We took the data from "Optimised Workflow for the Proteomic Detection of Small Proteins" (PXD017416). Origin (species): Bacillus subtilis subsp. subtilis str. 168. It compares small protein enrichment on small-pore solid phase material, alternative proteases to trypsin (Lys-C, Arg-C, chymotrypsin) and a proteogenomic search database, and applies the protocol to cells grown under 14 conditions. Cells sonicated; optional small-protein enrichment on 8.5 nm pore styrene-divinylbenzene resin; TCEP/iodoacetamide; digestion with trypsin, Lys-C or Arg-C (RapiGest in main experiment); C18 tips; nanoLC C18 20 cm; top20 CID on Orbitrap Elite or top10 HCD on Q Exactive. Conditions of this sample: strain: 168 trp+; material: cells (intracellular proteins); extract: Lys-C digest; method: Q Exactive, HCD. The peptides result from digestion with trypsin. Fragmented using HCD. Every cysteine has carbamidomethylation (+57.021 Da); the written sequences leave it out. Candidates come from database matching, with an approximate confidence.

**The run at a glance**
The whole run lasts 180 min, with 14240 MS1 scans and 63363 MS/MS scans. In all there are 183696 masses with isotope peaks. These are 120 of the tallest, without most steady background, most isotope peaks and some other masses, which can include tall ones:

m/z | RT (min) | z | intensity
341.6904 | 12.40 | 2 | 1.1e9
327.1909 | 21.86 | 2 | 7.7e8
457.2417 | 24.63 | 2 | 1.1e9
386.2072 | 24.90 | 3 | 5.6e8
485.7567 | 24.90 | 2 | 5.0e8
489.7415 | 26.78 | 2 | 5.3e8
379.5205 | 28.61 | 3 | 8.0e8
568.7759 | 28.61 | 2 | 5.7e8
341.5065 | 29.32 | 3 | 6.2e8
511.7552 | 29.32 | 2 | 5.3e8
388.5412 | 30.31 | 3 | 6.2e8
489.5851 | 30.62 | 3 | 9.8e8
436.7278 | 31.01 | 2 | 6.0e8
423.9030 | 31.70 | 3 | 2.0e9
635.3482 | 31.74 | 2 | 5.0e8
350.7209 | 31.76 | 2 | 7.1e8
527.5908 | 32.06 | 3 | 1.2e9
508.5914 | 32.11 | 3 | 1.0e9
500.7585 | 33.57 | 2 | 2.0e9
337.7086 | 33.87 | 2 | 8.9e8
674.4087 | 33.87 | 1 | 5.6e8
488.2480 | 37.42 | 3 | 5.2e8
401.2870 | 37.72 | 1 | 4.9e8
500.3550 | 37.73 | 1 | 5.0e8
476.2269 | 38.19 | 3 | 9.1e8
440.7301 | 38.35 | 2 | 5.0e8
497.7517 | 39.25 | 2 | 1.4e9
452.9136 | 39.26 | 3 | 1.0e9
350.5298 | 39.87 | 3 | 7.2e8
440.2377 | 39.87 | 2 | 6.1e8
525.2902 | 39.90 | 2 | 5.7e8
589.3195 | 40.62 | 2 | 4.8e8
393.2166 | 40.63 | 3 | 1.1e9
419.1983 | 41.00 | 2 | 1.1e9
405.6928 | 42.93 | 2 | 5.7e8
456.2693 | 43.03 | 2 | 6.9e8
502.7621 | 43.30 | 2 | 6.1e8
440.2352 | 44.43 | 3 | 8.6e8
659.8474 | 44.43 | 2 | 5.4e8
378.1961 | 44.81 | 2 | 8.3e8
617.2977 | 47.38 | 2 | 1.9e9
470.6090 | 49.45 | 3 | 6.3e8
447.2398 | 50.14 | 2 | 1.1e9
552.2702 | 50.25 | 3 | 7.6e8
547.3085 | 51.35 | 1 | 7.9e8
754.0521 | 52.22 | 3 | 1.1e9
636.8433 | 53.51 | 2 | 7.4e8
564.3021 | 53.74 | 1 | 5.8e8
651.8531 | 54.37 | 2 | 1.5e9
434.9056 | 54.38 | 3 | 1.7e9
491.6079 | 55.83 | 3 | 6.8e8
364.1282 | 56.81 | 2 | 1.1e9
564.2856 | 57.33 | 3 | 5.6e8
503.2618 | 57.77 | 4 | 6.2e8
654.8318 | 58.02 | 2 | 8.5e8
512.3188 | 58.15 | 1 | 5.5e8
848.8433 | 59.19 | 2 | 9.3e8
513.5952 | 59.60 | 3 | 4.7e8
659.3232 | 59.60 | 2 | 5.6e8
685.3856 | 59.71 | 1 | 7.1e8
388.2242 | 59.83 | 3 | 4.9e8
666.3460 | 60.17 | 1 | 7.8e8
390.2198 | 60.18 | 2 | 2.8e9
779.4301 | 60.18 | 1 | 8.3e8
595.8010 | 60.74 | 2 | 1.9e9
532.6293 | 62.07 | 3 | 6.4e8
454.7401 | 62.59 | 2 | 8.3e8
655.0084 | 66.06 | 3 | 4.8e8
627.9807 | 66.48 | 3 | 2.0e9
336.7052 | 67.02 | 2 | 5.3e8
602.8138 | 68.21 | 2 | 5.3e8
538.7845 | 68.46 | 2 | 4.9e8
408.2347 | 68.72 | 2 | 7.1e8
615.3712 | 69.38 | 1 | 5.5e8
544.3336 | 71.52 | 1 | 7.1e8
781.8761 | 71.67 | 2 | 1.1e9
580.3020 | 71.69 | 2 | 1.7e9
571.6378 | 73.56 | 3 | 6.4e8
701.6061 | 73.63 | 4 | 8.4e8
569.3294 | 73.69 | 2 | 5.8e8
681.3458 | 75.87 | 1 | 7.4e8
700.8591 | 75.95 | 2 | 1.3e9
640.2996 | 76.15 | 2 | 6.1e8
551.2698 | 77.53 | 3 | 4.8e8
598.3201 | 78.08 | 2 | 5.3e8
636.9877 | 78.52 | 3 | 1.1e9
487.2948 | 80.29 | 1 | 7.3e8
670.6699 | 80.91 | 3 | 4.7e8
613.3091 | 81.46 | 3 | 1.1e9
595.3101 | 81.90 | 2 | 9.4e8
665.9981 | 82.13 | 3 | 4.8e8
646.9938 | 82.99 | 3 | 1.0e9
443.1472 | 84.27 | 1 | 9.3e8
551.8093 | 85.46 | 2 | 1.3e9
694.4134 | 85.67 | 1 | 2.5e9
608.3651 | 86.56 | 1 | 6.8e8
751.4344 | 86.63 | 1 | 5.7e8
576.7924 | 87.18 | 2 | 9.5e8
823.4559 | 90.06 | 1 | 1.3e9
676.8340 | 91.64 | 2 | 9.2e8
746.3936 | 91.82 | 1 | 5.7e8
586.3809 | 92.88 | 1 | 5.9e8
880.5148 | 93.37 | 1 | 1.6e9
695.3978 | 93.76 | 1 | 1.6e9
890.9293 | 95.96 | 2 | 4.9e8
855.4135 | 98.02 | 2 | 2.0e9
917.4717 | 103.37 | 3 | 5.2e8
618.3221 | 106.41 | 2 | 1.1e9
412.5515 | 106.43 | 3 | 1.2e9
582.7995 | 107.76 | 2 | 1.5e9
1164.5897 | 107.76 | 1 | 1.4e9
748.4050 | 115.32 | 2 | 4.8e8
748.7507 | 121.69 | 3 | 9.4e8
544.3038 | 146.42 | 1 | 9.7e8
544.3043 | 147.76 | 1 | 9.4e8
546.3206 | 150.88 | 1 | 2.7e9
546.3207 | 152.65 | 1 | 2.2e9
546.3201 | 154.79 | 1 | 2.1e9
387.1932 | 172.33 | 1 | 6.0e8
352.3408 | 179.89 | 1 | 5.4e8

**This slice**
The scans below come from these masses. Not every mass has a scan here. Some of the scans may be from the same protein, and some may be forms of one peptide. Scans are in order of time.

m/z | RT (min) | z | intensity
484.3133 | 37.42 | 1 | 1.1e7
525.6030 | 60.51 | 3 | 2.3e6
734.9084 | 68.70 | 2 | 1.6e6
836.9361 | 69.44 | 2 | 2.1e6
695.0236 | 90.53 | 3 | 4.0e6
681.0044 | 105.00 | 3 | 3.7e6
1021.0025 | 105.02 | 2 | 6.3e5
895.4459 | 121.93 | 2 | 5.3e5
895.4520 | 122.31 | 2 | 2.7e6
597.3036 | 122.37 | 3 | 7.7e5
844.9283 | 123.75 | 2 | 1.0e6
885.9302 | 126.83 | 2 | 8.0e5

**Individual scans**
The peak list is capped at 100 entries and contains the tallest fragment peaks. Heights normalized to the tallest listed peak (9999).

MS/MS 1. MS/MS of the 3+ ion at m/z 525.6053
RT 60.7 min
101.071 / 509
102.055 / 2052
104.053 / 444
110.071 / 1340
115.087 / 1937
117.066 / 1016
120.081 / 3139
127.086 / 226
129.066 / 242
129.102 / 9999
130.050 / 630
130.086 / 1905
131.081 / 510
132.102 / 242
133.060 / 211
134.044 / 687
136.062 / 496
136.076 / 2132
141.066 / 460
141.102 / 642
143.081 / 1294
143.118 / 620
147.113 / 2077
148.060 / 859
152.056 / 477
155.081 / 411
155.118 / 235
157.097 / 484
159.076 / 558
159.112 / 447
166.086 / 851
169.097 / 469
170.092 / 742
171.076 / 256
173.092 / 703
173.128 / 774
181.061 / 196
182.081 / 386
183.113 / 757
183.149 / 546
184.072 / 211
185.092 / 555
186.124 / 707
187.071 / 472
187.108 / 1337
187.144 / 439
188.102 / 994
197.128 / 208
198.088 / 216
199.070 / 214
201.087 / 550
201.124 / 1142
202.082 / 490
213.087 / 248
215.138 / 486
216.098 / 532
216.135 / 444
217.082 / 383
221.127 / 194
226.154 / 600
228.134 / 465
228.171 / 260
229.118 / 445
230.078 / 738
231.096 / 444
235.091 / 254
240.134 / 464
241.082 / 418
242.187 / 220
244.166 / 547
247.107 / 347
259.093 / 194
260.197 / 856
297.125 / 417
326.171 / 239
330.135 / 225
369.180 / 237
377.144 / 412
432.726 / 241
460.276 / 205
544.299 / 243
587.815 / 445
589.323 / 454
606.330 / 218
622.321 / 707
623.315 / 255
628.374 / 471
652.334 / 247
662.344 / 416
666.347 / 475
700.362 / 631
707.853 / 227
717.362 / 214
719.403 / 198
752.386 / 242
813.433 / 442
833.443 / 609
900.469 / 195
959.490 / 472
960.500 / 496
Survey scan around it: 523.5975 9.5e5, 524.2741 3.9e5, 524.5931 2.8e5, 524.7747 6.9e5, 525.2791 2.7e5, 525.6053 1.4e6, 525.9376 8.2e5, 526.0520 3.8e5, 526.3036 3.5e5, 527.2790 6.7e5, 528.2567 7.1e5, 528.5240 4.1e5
Top candidate: AAEESKEQIEEALK
Conf.: 90%
Close rivals: none in contention
Fragment assignments: 147.113 -> y1+, 260.197 -> y2+, 460.276 -> y4+, 589.323 -> y5+, 959.490 -> y8+, 544.299 -> y9++, 587.815 -> y10++, 652.334 -> y11++, 752.386 -> y13++, 143.081 -> b2+, 129.102 -> y1-H2O+, 130.086 -> y1-NH3+, 242.187 -> y2-H2O+, 813.433 -> y7-NH3+, 707.853 -> y12-H2O++, 115.087 -> a2+, 101.071 -> Imm-Q, 102.055 -> Imm-E, 960.500 -> y8+ iso1

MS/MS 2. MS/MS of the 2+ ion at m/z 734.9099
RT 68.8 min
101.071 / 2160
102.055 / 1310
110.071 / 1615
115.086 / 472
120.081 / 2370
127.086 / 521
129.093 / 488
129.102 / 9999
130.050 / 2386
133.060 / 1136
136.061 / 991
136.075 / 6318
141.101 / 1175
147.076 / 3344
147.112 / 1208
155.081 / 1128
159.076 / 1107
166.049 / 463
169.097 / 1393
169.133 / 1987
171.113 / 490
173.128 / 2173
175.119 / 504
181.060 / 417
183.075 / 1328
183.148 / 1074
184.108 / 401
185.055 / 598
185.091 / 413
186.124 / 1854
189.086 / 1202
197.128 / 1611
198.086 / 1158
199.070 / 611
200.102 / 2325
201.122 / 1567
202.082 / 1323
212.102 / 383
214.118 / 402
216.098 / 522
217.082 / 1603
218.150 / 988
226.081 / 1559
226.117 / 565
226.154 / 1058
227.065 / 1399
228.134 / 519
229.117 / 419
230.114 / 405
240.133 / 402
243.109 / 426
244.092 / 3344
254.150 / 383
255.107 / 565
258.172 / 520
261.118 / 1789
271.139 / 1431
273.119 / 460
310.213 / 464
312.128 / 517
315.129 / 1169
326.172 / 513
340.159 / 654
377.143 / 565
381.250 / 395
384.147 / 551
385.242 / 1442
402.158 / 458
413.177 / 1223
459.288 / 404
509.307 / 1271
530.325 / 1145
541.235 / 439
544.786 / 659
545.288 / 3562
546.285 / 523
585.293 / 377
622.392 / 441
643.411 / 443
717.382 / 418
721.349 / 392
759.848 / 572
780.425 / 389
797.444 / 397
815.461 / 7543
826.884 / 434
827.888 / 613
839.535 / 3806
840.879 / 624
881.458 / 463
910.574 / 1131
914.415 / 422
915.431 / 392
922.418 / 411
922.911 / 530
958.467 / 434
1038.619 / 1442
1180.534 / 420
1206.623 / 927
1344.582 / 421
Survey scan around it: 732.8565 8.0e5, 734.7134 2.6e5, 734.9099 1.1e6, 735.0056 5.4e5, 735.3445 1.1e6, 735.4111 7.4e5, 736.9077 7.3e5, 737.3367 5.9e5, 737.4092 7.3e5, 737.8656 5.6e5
Top candidate: GGGTGTGAAPVIAQIAK
Conf.: 90%
Close rivals: none in contention
Fragment assignments: 147.112 -> y1+, 218.150 -> y2+, 459.288 -> y4+, 530.325 -> y5+, 643.411 -> y6+, 839.535 -> y8+, 910.574 -> y9+, 1038.619 -> y11+, 273.119 -> b4+, 129.102 -> y1-H2O+, 201.122 -> y2-NH3+, 255.107 -> b4-H2O+, 312.128 -> b5-H2O+, 413.177 -> b6-H2O+, 541.235 -> b8-H2O+, 101.071 -> Imm-Q

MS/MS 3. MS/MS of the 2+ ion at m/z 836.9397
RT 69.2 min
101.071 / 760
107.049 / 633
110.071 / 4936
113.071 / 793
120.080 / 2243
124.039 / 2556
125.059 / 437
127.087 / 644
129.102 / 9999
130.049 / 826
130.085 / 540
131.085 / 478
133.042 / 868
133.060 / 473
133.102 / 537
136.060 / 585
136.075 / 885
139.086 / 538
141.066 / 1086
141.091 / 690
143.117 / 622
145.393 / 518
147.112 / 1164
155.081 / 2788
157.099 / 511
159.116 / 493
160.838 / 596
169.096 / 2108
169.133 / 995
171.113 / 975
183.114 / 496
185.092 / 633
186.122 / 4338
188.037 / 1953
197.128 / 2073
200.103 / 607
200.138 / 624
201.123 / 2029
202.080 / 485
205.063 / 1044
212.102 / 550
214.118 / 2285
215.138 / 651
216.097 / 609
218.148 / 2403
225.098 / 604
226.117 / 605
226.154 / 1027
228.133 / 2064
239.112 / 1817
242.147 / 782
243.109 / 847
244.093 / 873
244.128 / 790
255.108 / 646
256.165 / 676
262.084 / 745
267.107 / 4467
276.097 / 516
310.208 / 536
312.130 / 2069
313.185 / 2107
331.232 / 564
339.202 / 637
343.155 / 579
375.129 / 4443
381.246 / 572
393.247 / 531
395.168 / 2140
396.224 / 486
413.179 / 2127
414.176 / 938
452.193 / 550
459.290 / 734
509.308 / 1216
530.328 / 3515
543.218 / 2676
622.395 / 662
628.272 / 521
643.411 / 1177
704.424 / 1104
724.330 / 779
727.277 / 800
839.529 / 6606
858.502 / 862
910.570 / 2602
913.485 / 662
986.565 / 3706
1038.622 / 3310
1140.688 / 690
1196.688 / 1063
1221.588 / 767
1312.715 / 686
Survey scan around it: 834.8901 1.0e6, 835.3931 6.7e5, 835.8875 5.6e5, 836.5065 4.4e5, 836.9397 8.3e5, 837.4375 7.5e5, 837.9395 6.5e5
Against scan 2, this peptide measures about 204.06 Da heavier. Recurring here: that scan's y1+, y2+, y4+, y5+, y6+, y8+, y9+ and y11+.
Top candidate: GM[+15.9949]GGGTGTGAAPVIAQIAK
Conf.: 99%
Close rivals: none in contention
Fragment assignments: 147.112 -> y1+, 218.148 -> y2+, 331.232 -> y3+, 459.290 -> y4+, 530.328 -> y5+, 643.411 -> y6+, 839.529 -> y8+, 910.570 -> y9+, 1038.622 -> y11+, 1196.688 -> y13+, 205.063 -> b2+, 262.084 -> b3+, 129.102 -> y1-H2O+, 130.085 -> y1-NH3+, 200.138 -> y2-H2O+, 201.123 -> y2-NH3+, 141.066 -> b2-CH4SO+, 255.108 -> b4-CH4SO+, 312.130 -> b5-CH4SO+, 413.179 -> b6-CH4SO+, 200.103 -> GAA internal, 216.097 -> GGT internal, 313.185 -> IAQ internal, 339.202 -> AAPV internal, 381.246 -> APVI internal, 509.308 -> PVIAQ internal, 101.071 -> Imm-Q

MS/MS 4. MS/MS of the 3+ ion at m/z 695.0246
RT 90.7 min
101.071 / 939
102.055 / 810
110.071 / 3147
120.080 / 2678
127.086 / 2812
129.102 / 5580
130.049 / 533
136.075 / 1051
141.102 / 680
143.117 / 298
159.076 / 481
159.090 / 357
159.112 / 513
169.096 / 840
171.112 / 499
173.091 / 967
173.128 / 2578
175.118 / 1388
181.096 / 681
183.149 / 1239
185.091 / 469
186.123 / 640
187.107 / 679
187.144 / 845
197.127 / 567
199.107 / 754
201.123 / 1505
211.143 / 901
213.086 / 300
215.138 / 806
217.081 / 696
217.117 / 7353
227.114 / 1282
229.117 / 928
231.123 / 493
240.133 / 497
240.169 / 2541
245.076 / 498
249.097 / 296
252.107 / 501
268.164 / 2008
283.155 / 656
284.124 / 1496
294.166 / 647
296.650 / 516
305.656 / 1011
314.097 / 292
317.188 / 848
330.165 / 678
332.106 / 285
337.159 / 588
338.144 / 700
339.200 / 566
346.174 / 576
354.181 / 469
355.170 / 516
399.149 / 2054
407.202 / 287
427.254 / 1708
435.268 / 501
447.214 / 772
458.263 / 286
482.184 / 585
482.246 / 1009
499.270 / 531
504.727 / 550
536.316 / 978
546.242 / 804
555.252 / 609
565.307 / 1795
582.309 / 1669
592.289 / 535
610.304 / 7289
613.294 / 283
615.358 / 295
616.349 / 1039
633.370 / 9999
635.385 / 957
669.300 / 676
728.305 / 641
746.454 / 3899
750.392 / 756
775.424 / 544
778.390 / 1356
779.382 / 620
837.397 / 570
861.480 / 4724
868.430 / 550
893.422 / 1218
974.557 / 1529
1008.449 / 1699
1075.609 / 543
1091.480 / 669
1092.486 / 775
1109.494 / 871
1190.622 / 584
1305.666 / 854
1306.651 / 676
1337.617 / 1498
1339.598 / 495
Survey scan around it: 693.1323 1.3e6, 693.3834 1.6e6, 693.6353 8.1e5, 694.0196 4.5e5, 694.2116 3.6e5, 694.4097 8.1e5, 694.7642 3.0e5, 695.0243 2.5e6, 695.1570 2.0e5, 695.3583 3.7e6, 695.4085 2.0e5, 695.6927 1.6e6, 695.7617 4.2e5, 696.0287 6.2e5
Top candidate: RHTSQPADDTLDIPTFLR
Conf.: 99%
Close rivals: none in contention
Fragment assignments: 175.118 -> y1+, 435.268 -> y3+, 536.316 -> y4+, 633.370 -> y5+, 317.188 -> y5++, 746.454 -> y6+, 861.480 -> y7+, 974.557 -> y8+, 1075.609 -> y9+, 1305.666 -> y11+, 294.166 -> b2+, 482.246 -> b4+, 610.304 -> b5+, 305.656 -> b5++, 354.181 -> b6++, 778.390 -> b7+, 893.422 -> b8+, 447.214 -> b8++, 1008.449 -> b9+, 504.727 -> b9++, 1109.494 -> b10+, 555.252 -> b10++, 1337.617 -> b12+, 669.300 -> b12++, 615.358 -> y5-H2O+, 616.349 -> y5-NH3+, 592.289 -> b5-H2O+, 296.650 -> b5-H2O++, 1091.480 -> b10-H2O+, 546.242 -> b10-H2O++, 582.309 -> a5+, 141.102 -> PA-CO internal, 169.096 -> PA internal, 171.112 -> PT-CO internal, 181.096 -> PT-H2O internal, 183.149 -> IP-CO internal, 187.144 -> TL-CO internal, 197.127 -> TL-H2O internal, 199.107 -> PT internal, 201.123 -> LD-CO internal, 211.143 -> IP internal, 215.138 -> TL internal, 217.081 -> DT internal, 229.117 -> LD internal, 284.124 -> PAD internal, 314.097 -> DDT-H2O internal, 330.165 -> DTL internal, 332.106 -> DDT internal, 346.174 -> PTF internal, 399.149 -> PADD internal, 101.071 -> Imm-Q, 110.071 -> Imm-H, 120.080 -> Imm-F, 1092.486 -> b10-H2O+ iso1

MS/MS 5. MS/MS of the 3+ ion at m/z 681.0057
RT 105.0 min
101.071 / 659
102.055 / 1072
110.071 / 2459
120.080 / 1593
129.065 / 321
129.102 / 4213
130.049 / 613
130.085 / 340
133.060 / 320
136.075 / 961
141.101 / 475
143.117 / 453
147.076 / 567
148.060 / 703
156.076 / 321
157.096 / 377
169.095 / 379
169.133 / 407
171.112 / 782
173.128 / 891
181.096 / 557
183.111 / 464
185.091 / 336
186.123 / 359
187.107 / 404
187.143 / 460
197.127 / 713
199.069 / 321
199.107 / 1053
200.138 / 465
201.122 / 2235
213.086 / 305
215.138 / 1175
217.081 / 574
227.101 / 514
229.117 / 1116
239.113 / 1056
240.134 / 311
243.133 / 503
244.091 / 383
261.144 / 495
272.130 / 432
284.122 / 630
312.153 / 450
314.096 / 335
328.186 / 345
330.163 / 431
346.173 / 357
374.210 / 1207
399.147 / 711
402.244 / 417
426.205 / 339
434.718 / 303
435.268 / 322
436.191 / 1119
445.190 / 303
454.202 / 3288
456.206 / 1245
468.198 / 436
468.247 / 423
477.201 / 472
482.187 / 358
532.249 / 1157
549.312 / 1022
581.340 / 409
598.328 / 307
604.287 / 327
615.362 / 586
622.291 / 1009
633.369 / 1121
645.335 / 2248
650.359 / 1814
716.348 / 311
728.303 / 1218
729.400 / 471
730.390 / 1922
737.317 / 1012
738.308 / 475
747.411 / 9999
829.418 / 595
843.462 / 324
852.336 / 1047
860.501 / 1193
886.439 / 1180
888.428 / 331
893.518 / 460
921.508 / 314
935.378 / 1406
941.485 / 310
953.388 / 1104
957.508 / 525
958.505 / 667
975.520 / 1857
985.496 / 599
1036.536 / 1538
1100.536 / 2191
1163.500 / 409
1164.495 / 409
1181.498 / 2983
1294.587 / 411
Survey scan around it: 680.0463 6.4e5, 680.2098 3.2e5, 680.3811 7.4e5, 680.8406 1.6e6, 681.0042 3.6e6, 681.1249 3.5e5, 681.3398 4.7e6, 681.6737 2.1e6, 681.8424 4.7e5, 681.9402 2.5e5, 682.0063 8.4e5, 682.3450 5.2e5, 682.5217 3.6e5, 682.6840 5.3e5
Top candidate: HTSQPADDTLDIPTFLRN
Conf.: 99%
Close rivals: none in contention
Fragment assignments: 133.060 -> y1+, 402.244 -> y3+, 549.312 -> y4+, 650.359 -> y5+, 747.411 -> y6+, 374.210 -> y6++, 860.501 -> y7+, 975.520 -> y8+, 239.113 -> b2+, 454.202 -> b4+, 622.291 -> b6+, 737.317 -> b7+, 852.336 -> b8+, 953.388 -> b9+, 477.201 -> b9++, 1181.498 -> b11+, 1294.587 -> b12+, 272.130 -> y2-NH3+, 729.400 -> y6-H2O+, 730.390 -> y6-NH3+, 843.462 -> y7-NH3+, 957.508 -> y8-H2O+, 436.191 -> b4-H2O+, 604.287 -> b6-H2O+, 935.378 -> b9-H2O+, 468.198 -> b9-H2O++, 1163.500 -> b11-H2O+, 426.205 -> a4+, 141.101 -> PA-CO internal, 169.095 -> PA internal, 171.112 -> PT-CO internal, 181.096 -> PT-H2O internal, 187.143 -> TL-CO internal, 197.127 -> TL-H2O internal, 199.069 -> DT-H2O internal, 199.107 -> PT internal, 201.122 -> LD-CO internal, 215.138 -> TL internal, 217.081 -> DT internal, 229.117 -> LD internal, 284.122 -> PAD internal, 312.153 -> DTL-H2O internal, 330.163 -> DTL internal, 346.173 -> PTF internal, 399.147 -> PADD internal, 445.190 -> DDTL internal, 615.362 -> PTFLR internal, 101.071 -> Imm-Q, 110.071 -> Imm-H, 120.080 -> Imm-F, 1164.495 -> b11-H2O+ iso1

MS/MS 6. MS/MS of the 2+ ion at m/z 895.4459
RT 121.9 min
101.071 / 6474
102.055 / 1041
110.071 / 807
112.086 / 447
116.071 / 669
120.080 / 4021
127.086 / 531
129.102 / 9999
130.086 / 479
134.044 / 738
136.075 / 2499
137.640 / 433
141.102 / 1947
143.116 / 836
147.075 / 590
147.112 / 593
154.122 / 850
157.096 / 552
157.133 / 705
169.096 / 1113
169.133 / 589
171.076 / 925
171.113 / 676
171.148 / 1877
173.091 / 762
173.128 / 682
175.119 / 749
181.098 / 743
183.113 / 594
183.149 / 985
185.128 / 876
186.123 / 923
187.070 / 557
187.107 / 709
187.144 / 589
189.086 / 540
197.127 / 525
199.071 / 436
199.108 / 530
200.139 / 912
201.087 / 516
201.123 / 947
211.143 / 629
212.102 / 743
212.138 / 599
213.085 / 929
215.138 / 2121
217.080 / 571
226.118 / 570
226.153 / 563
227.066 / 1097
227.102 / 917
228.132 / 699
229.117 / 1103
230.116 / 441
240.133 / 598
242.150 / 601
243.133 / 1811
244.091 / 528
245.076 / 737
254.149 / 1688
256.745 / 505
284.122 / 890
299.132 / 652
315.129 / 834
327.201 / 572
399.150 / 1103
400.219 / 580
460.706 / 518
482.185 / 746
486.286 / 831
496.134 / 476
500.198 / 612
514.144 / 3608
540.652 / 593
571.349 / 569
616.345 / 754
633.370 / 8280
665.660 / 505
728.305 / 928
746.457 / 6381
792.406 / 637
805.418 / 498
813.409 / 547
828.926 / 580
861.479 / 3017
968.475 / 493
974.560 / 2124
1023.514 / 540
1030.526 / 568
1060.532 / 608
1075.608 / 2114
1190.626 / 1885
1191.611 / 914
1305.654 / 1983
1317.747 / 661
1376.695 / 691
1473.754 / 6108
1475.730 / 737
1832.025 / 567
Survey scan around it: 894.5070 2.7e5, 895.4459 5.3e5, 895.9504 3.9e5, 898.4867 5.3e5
Against scan 4, the neutral mass is about 293.17 Da lighter. The peaks in common include that scan's y1+, y5+, y6+, y7+, y8+, y9+ and y11+.
Top candidate: TSQPADDTLDIPTFLR
Conf.: 90%
Close rivals: none in contention
Fragment assignments: 175.119 -> y1+, 633.370 -> y5+, 746.457 -> y6+, 861.479 -> y7+, 974.560 -> y8+, 1075.608 -> y9+, 1190.626 -> y10+, 1305.654 -> y11+, 1376.695 -> y12+, 1473.754 -> y13+, 189.086 -> b2+, 616.345 -> y5-NH3+, 792.406 -> y14-H2O++, 171.076 -> b2-H2O+, 299.132 -> b3-H2O+, 284.122 -> PAD internal, 399.150 -> PADD internal, 500.198 -> PADDT internal, 101.071 -> Imm-Q, 112.086 -> Imm-R-NH3, 120.080 -> Imm-F

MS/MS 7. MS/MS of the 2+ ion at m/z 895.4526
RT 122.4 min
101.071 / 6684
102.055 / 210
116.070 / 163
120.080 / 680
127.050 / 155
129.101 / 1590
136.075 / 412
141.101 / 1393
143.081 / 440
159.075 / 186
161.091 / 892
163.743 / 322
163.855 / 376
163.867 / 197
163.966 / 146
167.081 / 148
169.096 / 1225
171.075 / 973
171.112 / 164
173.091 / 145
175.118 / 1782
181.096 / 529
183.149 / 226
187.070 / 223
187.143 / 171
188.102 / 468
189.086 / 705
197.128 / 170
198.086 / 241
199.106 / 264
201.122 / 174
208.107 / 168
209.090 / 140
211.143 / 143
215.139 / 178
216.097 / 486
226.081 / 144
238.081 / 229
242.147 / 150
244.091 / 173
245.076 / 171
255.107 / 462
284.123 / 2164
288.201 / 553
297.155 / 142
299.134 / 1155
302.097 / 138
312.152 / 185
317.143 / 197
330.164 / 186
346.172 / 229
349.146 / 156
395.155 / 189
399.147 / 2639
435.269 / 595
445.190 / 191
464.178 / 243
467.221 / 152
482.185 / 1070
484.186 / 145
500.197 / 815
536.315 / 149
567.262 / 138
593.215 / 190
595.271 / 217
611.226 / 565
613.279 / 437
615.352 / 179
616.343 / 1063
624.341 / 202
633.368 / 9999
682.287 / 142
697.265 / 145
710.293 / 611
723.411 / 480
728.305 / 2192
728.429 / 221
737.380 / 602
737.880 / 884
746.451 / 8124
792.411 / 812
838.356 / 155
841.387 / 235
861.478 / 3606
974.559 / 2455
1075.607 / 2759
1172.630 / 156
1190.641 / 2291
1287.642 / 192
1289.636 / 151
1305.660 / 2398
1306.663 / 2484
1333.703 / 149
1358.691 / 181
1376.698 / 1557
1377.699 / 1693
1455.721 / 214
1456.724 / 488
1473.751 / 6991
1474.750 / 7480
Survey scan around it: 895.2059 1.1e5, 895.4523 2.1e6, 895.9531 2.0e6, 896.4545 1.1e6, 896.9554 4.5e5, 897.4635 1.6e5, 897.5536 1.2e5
Same precursor as scan 6. The peaks in common include scan 6's y6+, y7+, y8+, y9+, y10+, y11+, y12+ and y13+.
Top candidate: TSQPADDTLDIPTFLR
Conf.: 99%
Close rivals: none in contention
Fragment assignments: 175.118 -> y1+, 288.201 -> y2+, 435.269 -> y3+, 536.315 -> y4+, 633.368 -> y5+, 746.451 -> y6+, 861.478 -> y7+, 974.559 -> y8+, 1075.607 -> y9+, 1190.641 -> y10+, 1305.660 -> y11+, 1376.698 -> y12+, 1473.751 -> y13+, 737.380 -> y13++, 189.086 -> b2+, 317.143 -> b3+, 615.352 -> y5-H2O+, 616.343 -> y5-NH3+, 1172.630 -> y10-H2O+, 1287.642 -> y11-H2O+, 1358.691 -> y12-H2O+, 1456.724 -> y13-NH3+, 171.075 -> b2-H2O+, 299.134 -> b3-H2O+, 467.221 -> b5-H2O+, 161.091 -> a2+, 141.101 -> PA-CO internal, 159.075 -> AD-CO internal, 169.096 -> PA internal, 171.112 -> PT-CO internal, 181.096 -> PT-H2O internal, 183.149 -> IP-CO internal, 187.070 -> AD internal, 187.143 -> TL-CO internal, 188.102 -> SQ-CO internal, 197.128 -> TL-H2O internal, 198.086 -> SQ-H2O internal, 199.106 -> PT internal, 211.143 -> IP internal, 215.139 -> TL internal, 216.097 -> SQ internal, 284.123 -> PAD internal, 297.155 -> QPA internal, 302.097 -> ADD internal, 312.152 -> DTL-H2O internal, 330.164 -> DTL internal, 346.172 -> PTF internal, 399.147 -> PADD internal, 445.190 -> DDTL internal, 500.197 -> PADDT internal, 613.279 -> PADDTL internal, 101.071 -> Imm-Q, 120.080 -> Imm-F, 737.880 -> y13++ iso1, 1306.663 -> y11+ iso1, 1377.699 -> y12+ iso1, 1474.750 -> y13+ iso1

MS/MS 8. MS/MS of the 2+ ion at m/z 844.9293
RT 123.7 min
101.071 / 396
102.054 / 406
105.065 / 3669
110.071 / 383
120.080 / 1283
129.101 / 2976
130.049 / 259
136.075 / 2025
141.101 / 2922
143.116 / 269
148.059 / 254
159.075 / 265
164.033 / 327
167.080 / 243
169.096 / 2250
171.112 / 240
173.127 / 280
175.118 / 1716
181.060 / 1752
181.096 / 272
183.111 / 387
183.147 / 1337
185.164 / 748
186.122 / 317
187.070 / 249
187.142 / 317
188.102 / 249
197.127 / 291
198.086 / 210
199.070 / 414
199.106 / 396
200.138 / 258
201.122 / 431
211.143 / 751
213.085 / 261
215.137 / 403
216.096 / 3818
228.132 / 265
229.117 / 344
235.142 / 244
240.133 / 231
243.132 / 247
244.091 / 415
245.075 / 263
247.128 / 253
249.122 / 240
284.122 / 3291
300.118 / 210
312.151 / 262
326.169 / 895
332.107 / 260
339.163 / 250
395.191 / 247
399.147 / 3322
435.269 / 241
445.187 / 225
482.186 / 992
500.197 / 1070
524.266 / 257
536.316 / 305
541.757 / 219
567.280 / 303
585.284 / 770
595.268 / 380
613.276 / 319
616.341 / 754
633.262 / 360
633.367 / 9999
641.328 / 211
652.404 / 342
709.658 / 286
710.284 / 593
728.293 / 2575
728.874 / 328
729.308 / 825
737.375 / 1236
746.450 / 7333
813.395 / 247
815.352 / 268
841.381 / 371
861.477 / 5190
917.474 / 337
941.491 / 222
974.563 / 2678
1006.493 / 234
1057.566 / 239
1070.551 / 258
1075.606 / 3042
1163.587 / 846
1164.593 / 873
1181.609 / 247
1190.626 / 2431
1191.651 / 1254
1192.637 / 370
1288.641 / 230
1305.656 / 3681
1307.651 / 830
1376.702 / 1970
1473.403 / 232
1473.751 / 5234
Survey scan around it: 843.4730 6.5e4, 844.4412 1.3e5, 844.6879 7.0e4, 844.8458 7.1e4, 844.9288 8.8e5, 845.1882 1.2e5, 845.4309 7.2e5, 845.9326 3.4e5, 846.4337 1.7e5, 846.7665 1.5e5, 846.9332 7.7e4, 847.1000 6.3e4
Against scan 6, the neutral mass is about 101.03 Da lighter. Shared peaks include scan 6's y6+, y7+, y8+, y9+, y10+, y11+, y12+ and y13+.
Top candidate: SQPADDTLDIPTFLR
Conf.: 99%
Close rivals: none in contention
Fragment assignments: 175.118 -> y1+, 435.269 -> y3+, 536.316 -> y4+, 633.367 -> y5+, 746.450 -> y6+, 861.477 -> y7+, 974.563 -> y8+, 1075.606 -> y9+, 1190.626 -> y10+, 1305.656 -> y11+, 1376.702 -> y12+, 1473.751 -> y13+, 737.375 -> y13++, 216.096 -> b2+, 616.341 -> y5-NH3+, 1288.641 -> y11-NH3+, 198.086 -> b2-H2O+, 199.070 -> b2-NH3+, 482.186 -> b5-NH3+, 188.102 -> a2+, 141.101 -> PA-CO internal, 159.075 -> AD-CO internal, 169.096 -> PA internal, 171.112 -> PT-CO internal, 181.096 -> PT-H2O internal, 183.147 -> IP-CO internal, 187.070 -> AD internal, 187.142 -> TL-CO internal, 197.127 -> TL-H2O internal, 199.106 -> PT internal, 201.122 -> LD-CO internal, 211.143 -> IP internal, 215.137 -> TL internal, 229.117 -> LD internal, 249.122 -> TF internal, 284.122 -> PAD internal, 326.169 -> DIP internal, 332.107 -> DDT internal, 399.147 -> PADD internal, 445.187 -> DDTL internal, 500.197 -> PADDT internal, 613.276 -> PADDTL internal, 101.071 -> Imm-Q, 120.080 -> Imm-F

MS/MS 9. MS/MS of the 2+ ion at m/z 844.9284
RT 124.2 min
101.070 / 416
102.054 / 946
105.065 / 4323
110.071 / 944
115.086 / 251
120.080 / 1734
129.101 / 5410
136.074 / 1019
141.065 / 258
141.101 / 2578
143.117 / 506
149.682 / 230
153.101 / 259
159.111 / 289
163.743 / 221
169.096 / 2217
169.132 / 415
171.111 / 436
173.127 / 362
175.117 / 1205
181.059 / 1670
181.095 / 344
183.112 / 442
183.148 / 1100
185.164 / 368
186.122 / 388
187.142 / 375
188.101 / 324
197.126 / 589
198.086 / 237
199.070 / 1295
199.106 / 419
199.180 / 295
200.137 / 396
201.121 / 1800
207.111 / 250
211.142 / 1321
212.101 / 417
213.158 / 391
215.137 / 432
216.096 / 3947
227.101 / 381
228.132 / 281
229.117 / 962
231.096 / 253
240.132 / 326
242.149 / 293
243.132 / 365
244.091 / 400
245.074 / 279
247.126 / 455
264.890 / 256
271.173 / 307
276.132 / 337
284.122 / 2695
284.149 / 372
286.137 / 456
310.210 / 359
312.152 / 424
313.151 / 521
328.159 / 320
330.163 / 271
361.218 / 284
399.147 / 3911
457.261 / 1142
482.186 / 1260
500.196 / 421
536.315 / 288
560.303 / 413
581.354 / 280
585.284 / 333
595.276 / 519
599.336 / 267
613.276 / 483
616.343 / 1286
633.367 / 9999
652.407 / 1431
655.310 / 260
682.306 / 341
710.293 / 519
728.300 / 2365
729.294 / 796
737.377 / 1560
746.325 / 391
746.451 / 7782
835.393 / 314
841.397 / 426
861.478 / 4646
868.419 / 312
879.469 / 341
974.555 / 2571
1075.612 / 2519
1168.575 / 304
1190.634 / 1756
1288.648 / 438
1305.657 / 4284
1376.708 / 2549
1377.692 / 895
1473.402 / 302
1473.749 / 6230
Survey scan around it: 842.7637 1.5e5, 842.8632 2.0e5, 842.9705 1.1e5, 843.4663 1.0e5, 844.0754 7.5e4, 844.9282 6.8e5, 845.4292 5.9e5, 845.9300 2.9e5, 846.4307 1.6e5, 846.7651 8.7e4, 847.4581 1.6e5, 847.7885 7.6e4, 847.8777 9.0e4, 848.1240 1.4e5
Same precursor as scan 8. Recurring here: scan 8's y7+, y8+, y9+, y10+, y11+, y12+, y13+ and y13++.
Top candidate: SQPADDTLDIPTFLR
Conf.: 99%
Close rivals: none in contention
Fragment assignments: 175.117 -> y1+, 536.315 -> y4+, 633.367 -> y5+, 746.451 -> y6+, 861.478 -> y7+, 974.555 -> y8+, 1075.612 -> y9+, 1190.634 -> y10+, 1305.657 -> y11+, 1376.708 -> y12+, 1473.749 -> y13+, 737.377 -> y13++, 216.096 -> b2+, 313.151 -> b3+, 271.173 -> y2-NH3+, 616.343 -> y5-NH3+, 198.086 -> b2-H2O+, 199.070 -> b2-NH3+, 482.186 -> b5-NH3+, 188.101 -> a2+, 141.101 -> PA-CO internal, 169.096 -> PA internal, 171.111 -> PT-CO internal, 181.095 -> PT-H2O internal, 183.148 -> IP-CO internal, 187.142 -> TL-CO internal, 197.126 -> TL-H2O internal, 199.106 -> PT internal, 201.121 -> LD-CO internal, 211.142 -> IP internal, 215.137 -> TL internal, 229.117 -> LD internal, 284.122 -> PAD internal, 312.152 -> DTL-H2O internal, 330.163 -> DTL internal, 399.147 -> PADD internal, 500.196 -> PADDT internal, 613.276 -> PADDTL internal, 101.070 -> Imm-Q, 120.080 -> Imm-F

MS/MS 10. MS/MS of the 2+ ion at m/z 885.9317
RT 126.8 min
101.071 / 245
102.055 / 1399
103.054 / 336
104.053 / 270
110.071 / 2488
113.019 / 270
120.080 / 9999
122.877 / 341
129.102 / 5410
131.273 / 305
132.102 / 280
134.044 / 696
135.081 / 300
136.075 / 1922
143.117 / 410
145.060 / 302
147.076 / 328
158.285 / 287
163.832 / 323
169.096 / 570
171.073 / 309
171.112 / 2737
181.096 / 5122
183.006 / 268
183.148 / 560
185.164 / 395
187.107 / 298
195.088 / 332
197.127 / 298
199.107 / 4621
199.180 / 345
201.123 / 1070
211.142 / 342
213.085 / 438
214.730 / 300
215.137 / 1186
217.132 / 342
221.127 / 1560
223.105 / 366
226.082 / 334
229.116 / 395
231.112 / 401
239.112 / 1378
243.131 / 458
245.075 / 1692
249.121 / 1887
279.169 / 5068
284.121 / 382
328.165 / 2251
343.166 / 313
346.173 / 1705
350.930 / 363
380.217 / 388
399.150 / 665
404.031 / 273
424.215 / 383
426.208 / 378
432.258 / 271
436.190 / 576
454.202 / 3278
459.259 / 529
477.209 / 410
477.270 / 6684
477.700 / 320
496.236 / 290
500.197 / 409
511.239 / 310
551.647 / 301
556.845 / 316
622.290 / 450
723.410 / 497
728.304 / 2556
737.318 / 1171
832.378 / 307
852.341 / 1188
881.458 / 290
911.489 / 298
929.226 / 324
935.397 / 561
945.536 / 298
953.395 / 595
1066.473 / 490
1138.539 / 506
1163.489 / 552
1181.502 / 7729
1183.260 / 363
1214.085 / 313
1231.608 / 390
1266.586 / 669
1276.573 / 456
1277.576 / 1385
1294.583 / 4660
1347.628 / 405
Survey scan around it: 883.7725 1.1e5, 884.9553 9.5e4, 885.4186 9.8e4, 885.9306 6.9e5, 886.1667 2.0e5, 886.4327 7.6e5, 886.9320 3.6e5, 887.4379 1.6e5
Compared with scan 5, the neutral mass is about 270.15 Da lighter. Recurring here: that scan's b2+, b4+, b6+, b7+, b8+, b9+, b11+ and b12+. Shifted by that mass: scan 5's y3+ to 132.102 (y1+ here), y4+ to 279.169 (y2+ here), y5+ to 380.217 (y3+ here), y6+ to 477.270 (y4+ here).
Top candidate: HTSQPADDTLDIPTFL
Conf.: 99%
Close rivals: none in contention
Fragment assignments: 132.102 -> y1+, 279.169 -> y2+, 380.217 -> y3+, 477.270 -> y4+, 239.112 -> b2+, 454.202 -> b4+, 622.290 -> b6+, 737.318 -> b7+, 852.341 -> b8+, 953.395 -> b9+, 1066.473 -> b10+, 1181.502 -> b11+, 1294.583 -> b12+, 459.259 -> y4-H2O+, 436.190 -> b4-H2O+, 1163.489 -> b11-H2O+, 1276.573 -> b12-H2O+, 426.208 -> a4+, 1266.586 -> a12+, 169.096 -> PA internal, 171.112 -> PT-CO internal, 181.096 -> PT-H2O internal, 183.148 -> IP-CO internal, 197.127 -> TL-H2O internal, 199.107 -> PT internal, 201.123 -> LD-CO internal, 211.142 -> IP internal, 215.137 -> TL internal, 221.127 -> TF-CO internal, 229.116 -> LD internal, 231.112 -> TF-H2O internal, 249.121 -> TF internal, 284.121 -> PAD internal, 328.165 -> PTF-H2O internal, 346.173 -> PTF internal, 399.150 -> PADD internal, 500.197 -> PADDT internal, 101.071 -> Imm-Q, 110.071 -> Imm-H, 120.080 -> Imm-F

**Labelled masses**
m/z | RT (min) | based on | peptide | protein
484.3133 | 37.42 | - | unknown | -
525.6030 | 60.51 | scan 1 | AAEESKEQIEEALK | ftsZ
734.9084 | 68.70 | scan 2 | GGGTGTGAAPVIAQIAK | ftsZ
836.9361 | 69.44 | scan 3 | GM[+15.9949]GGGTGTGAAPVIAQIAK | ftsZ
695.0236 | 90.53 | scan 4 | RHTSQPADDTLDIPTFLR | ftsZ
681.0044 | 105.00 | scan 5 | HTSQPADDTLDIPTFLRN | ftsZ
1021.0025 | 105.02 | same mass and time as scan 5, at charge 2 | HTSQPADDTLDIPTFLRN | ftsZ
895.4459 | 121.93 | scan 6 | TSQPADDTLDIPTFLR | ftsZ
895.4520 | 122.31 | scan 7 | TSQPADDTLDIPTFLR | ftsZ
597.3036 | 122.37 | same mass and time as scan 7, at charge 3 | TSQPADDTLDIPTFLR | ftsZ
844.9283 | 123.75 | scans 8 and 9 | SQPADDTLDIPTFLR | ftsZ
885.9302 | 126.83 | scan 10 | HTSQPADDTLDIPTFL | ftsZ

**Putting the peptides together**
- Scans 1, 2, 3, 4, 5, 6, 7, 8, 9 and 10: 8 peptides of Cell division protein FtsZ (ftsZ, P17865). These scans cover residues 81-94, 104-122 and 359-377 of its 382 residues.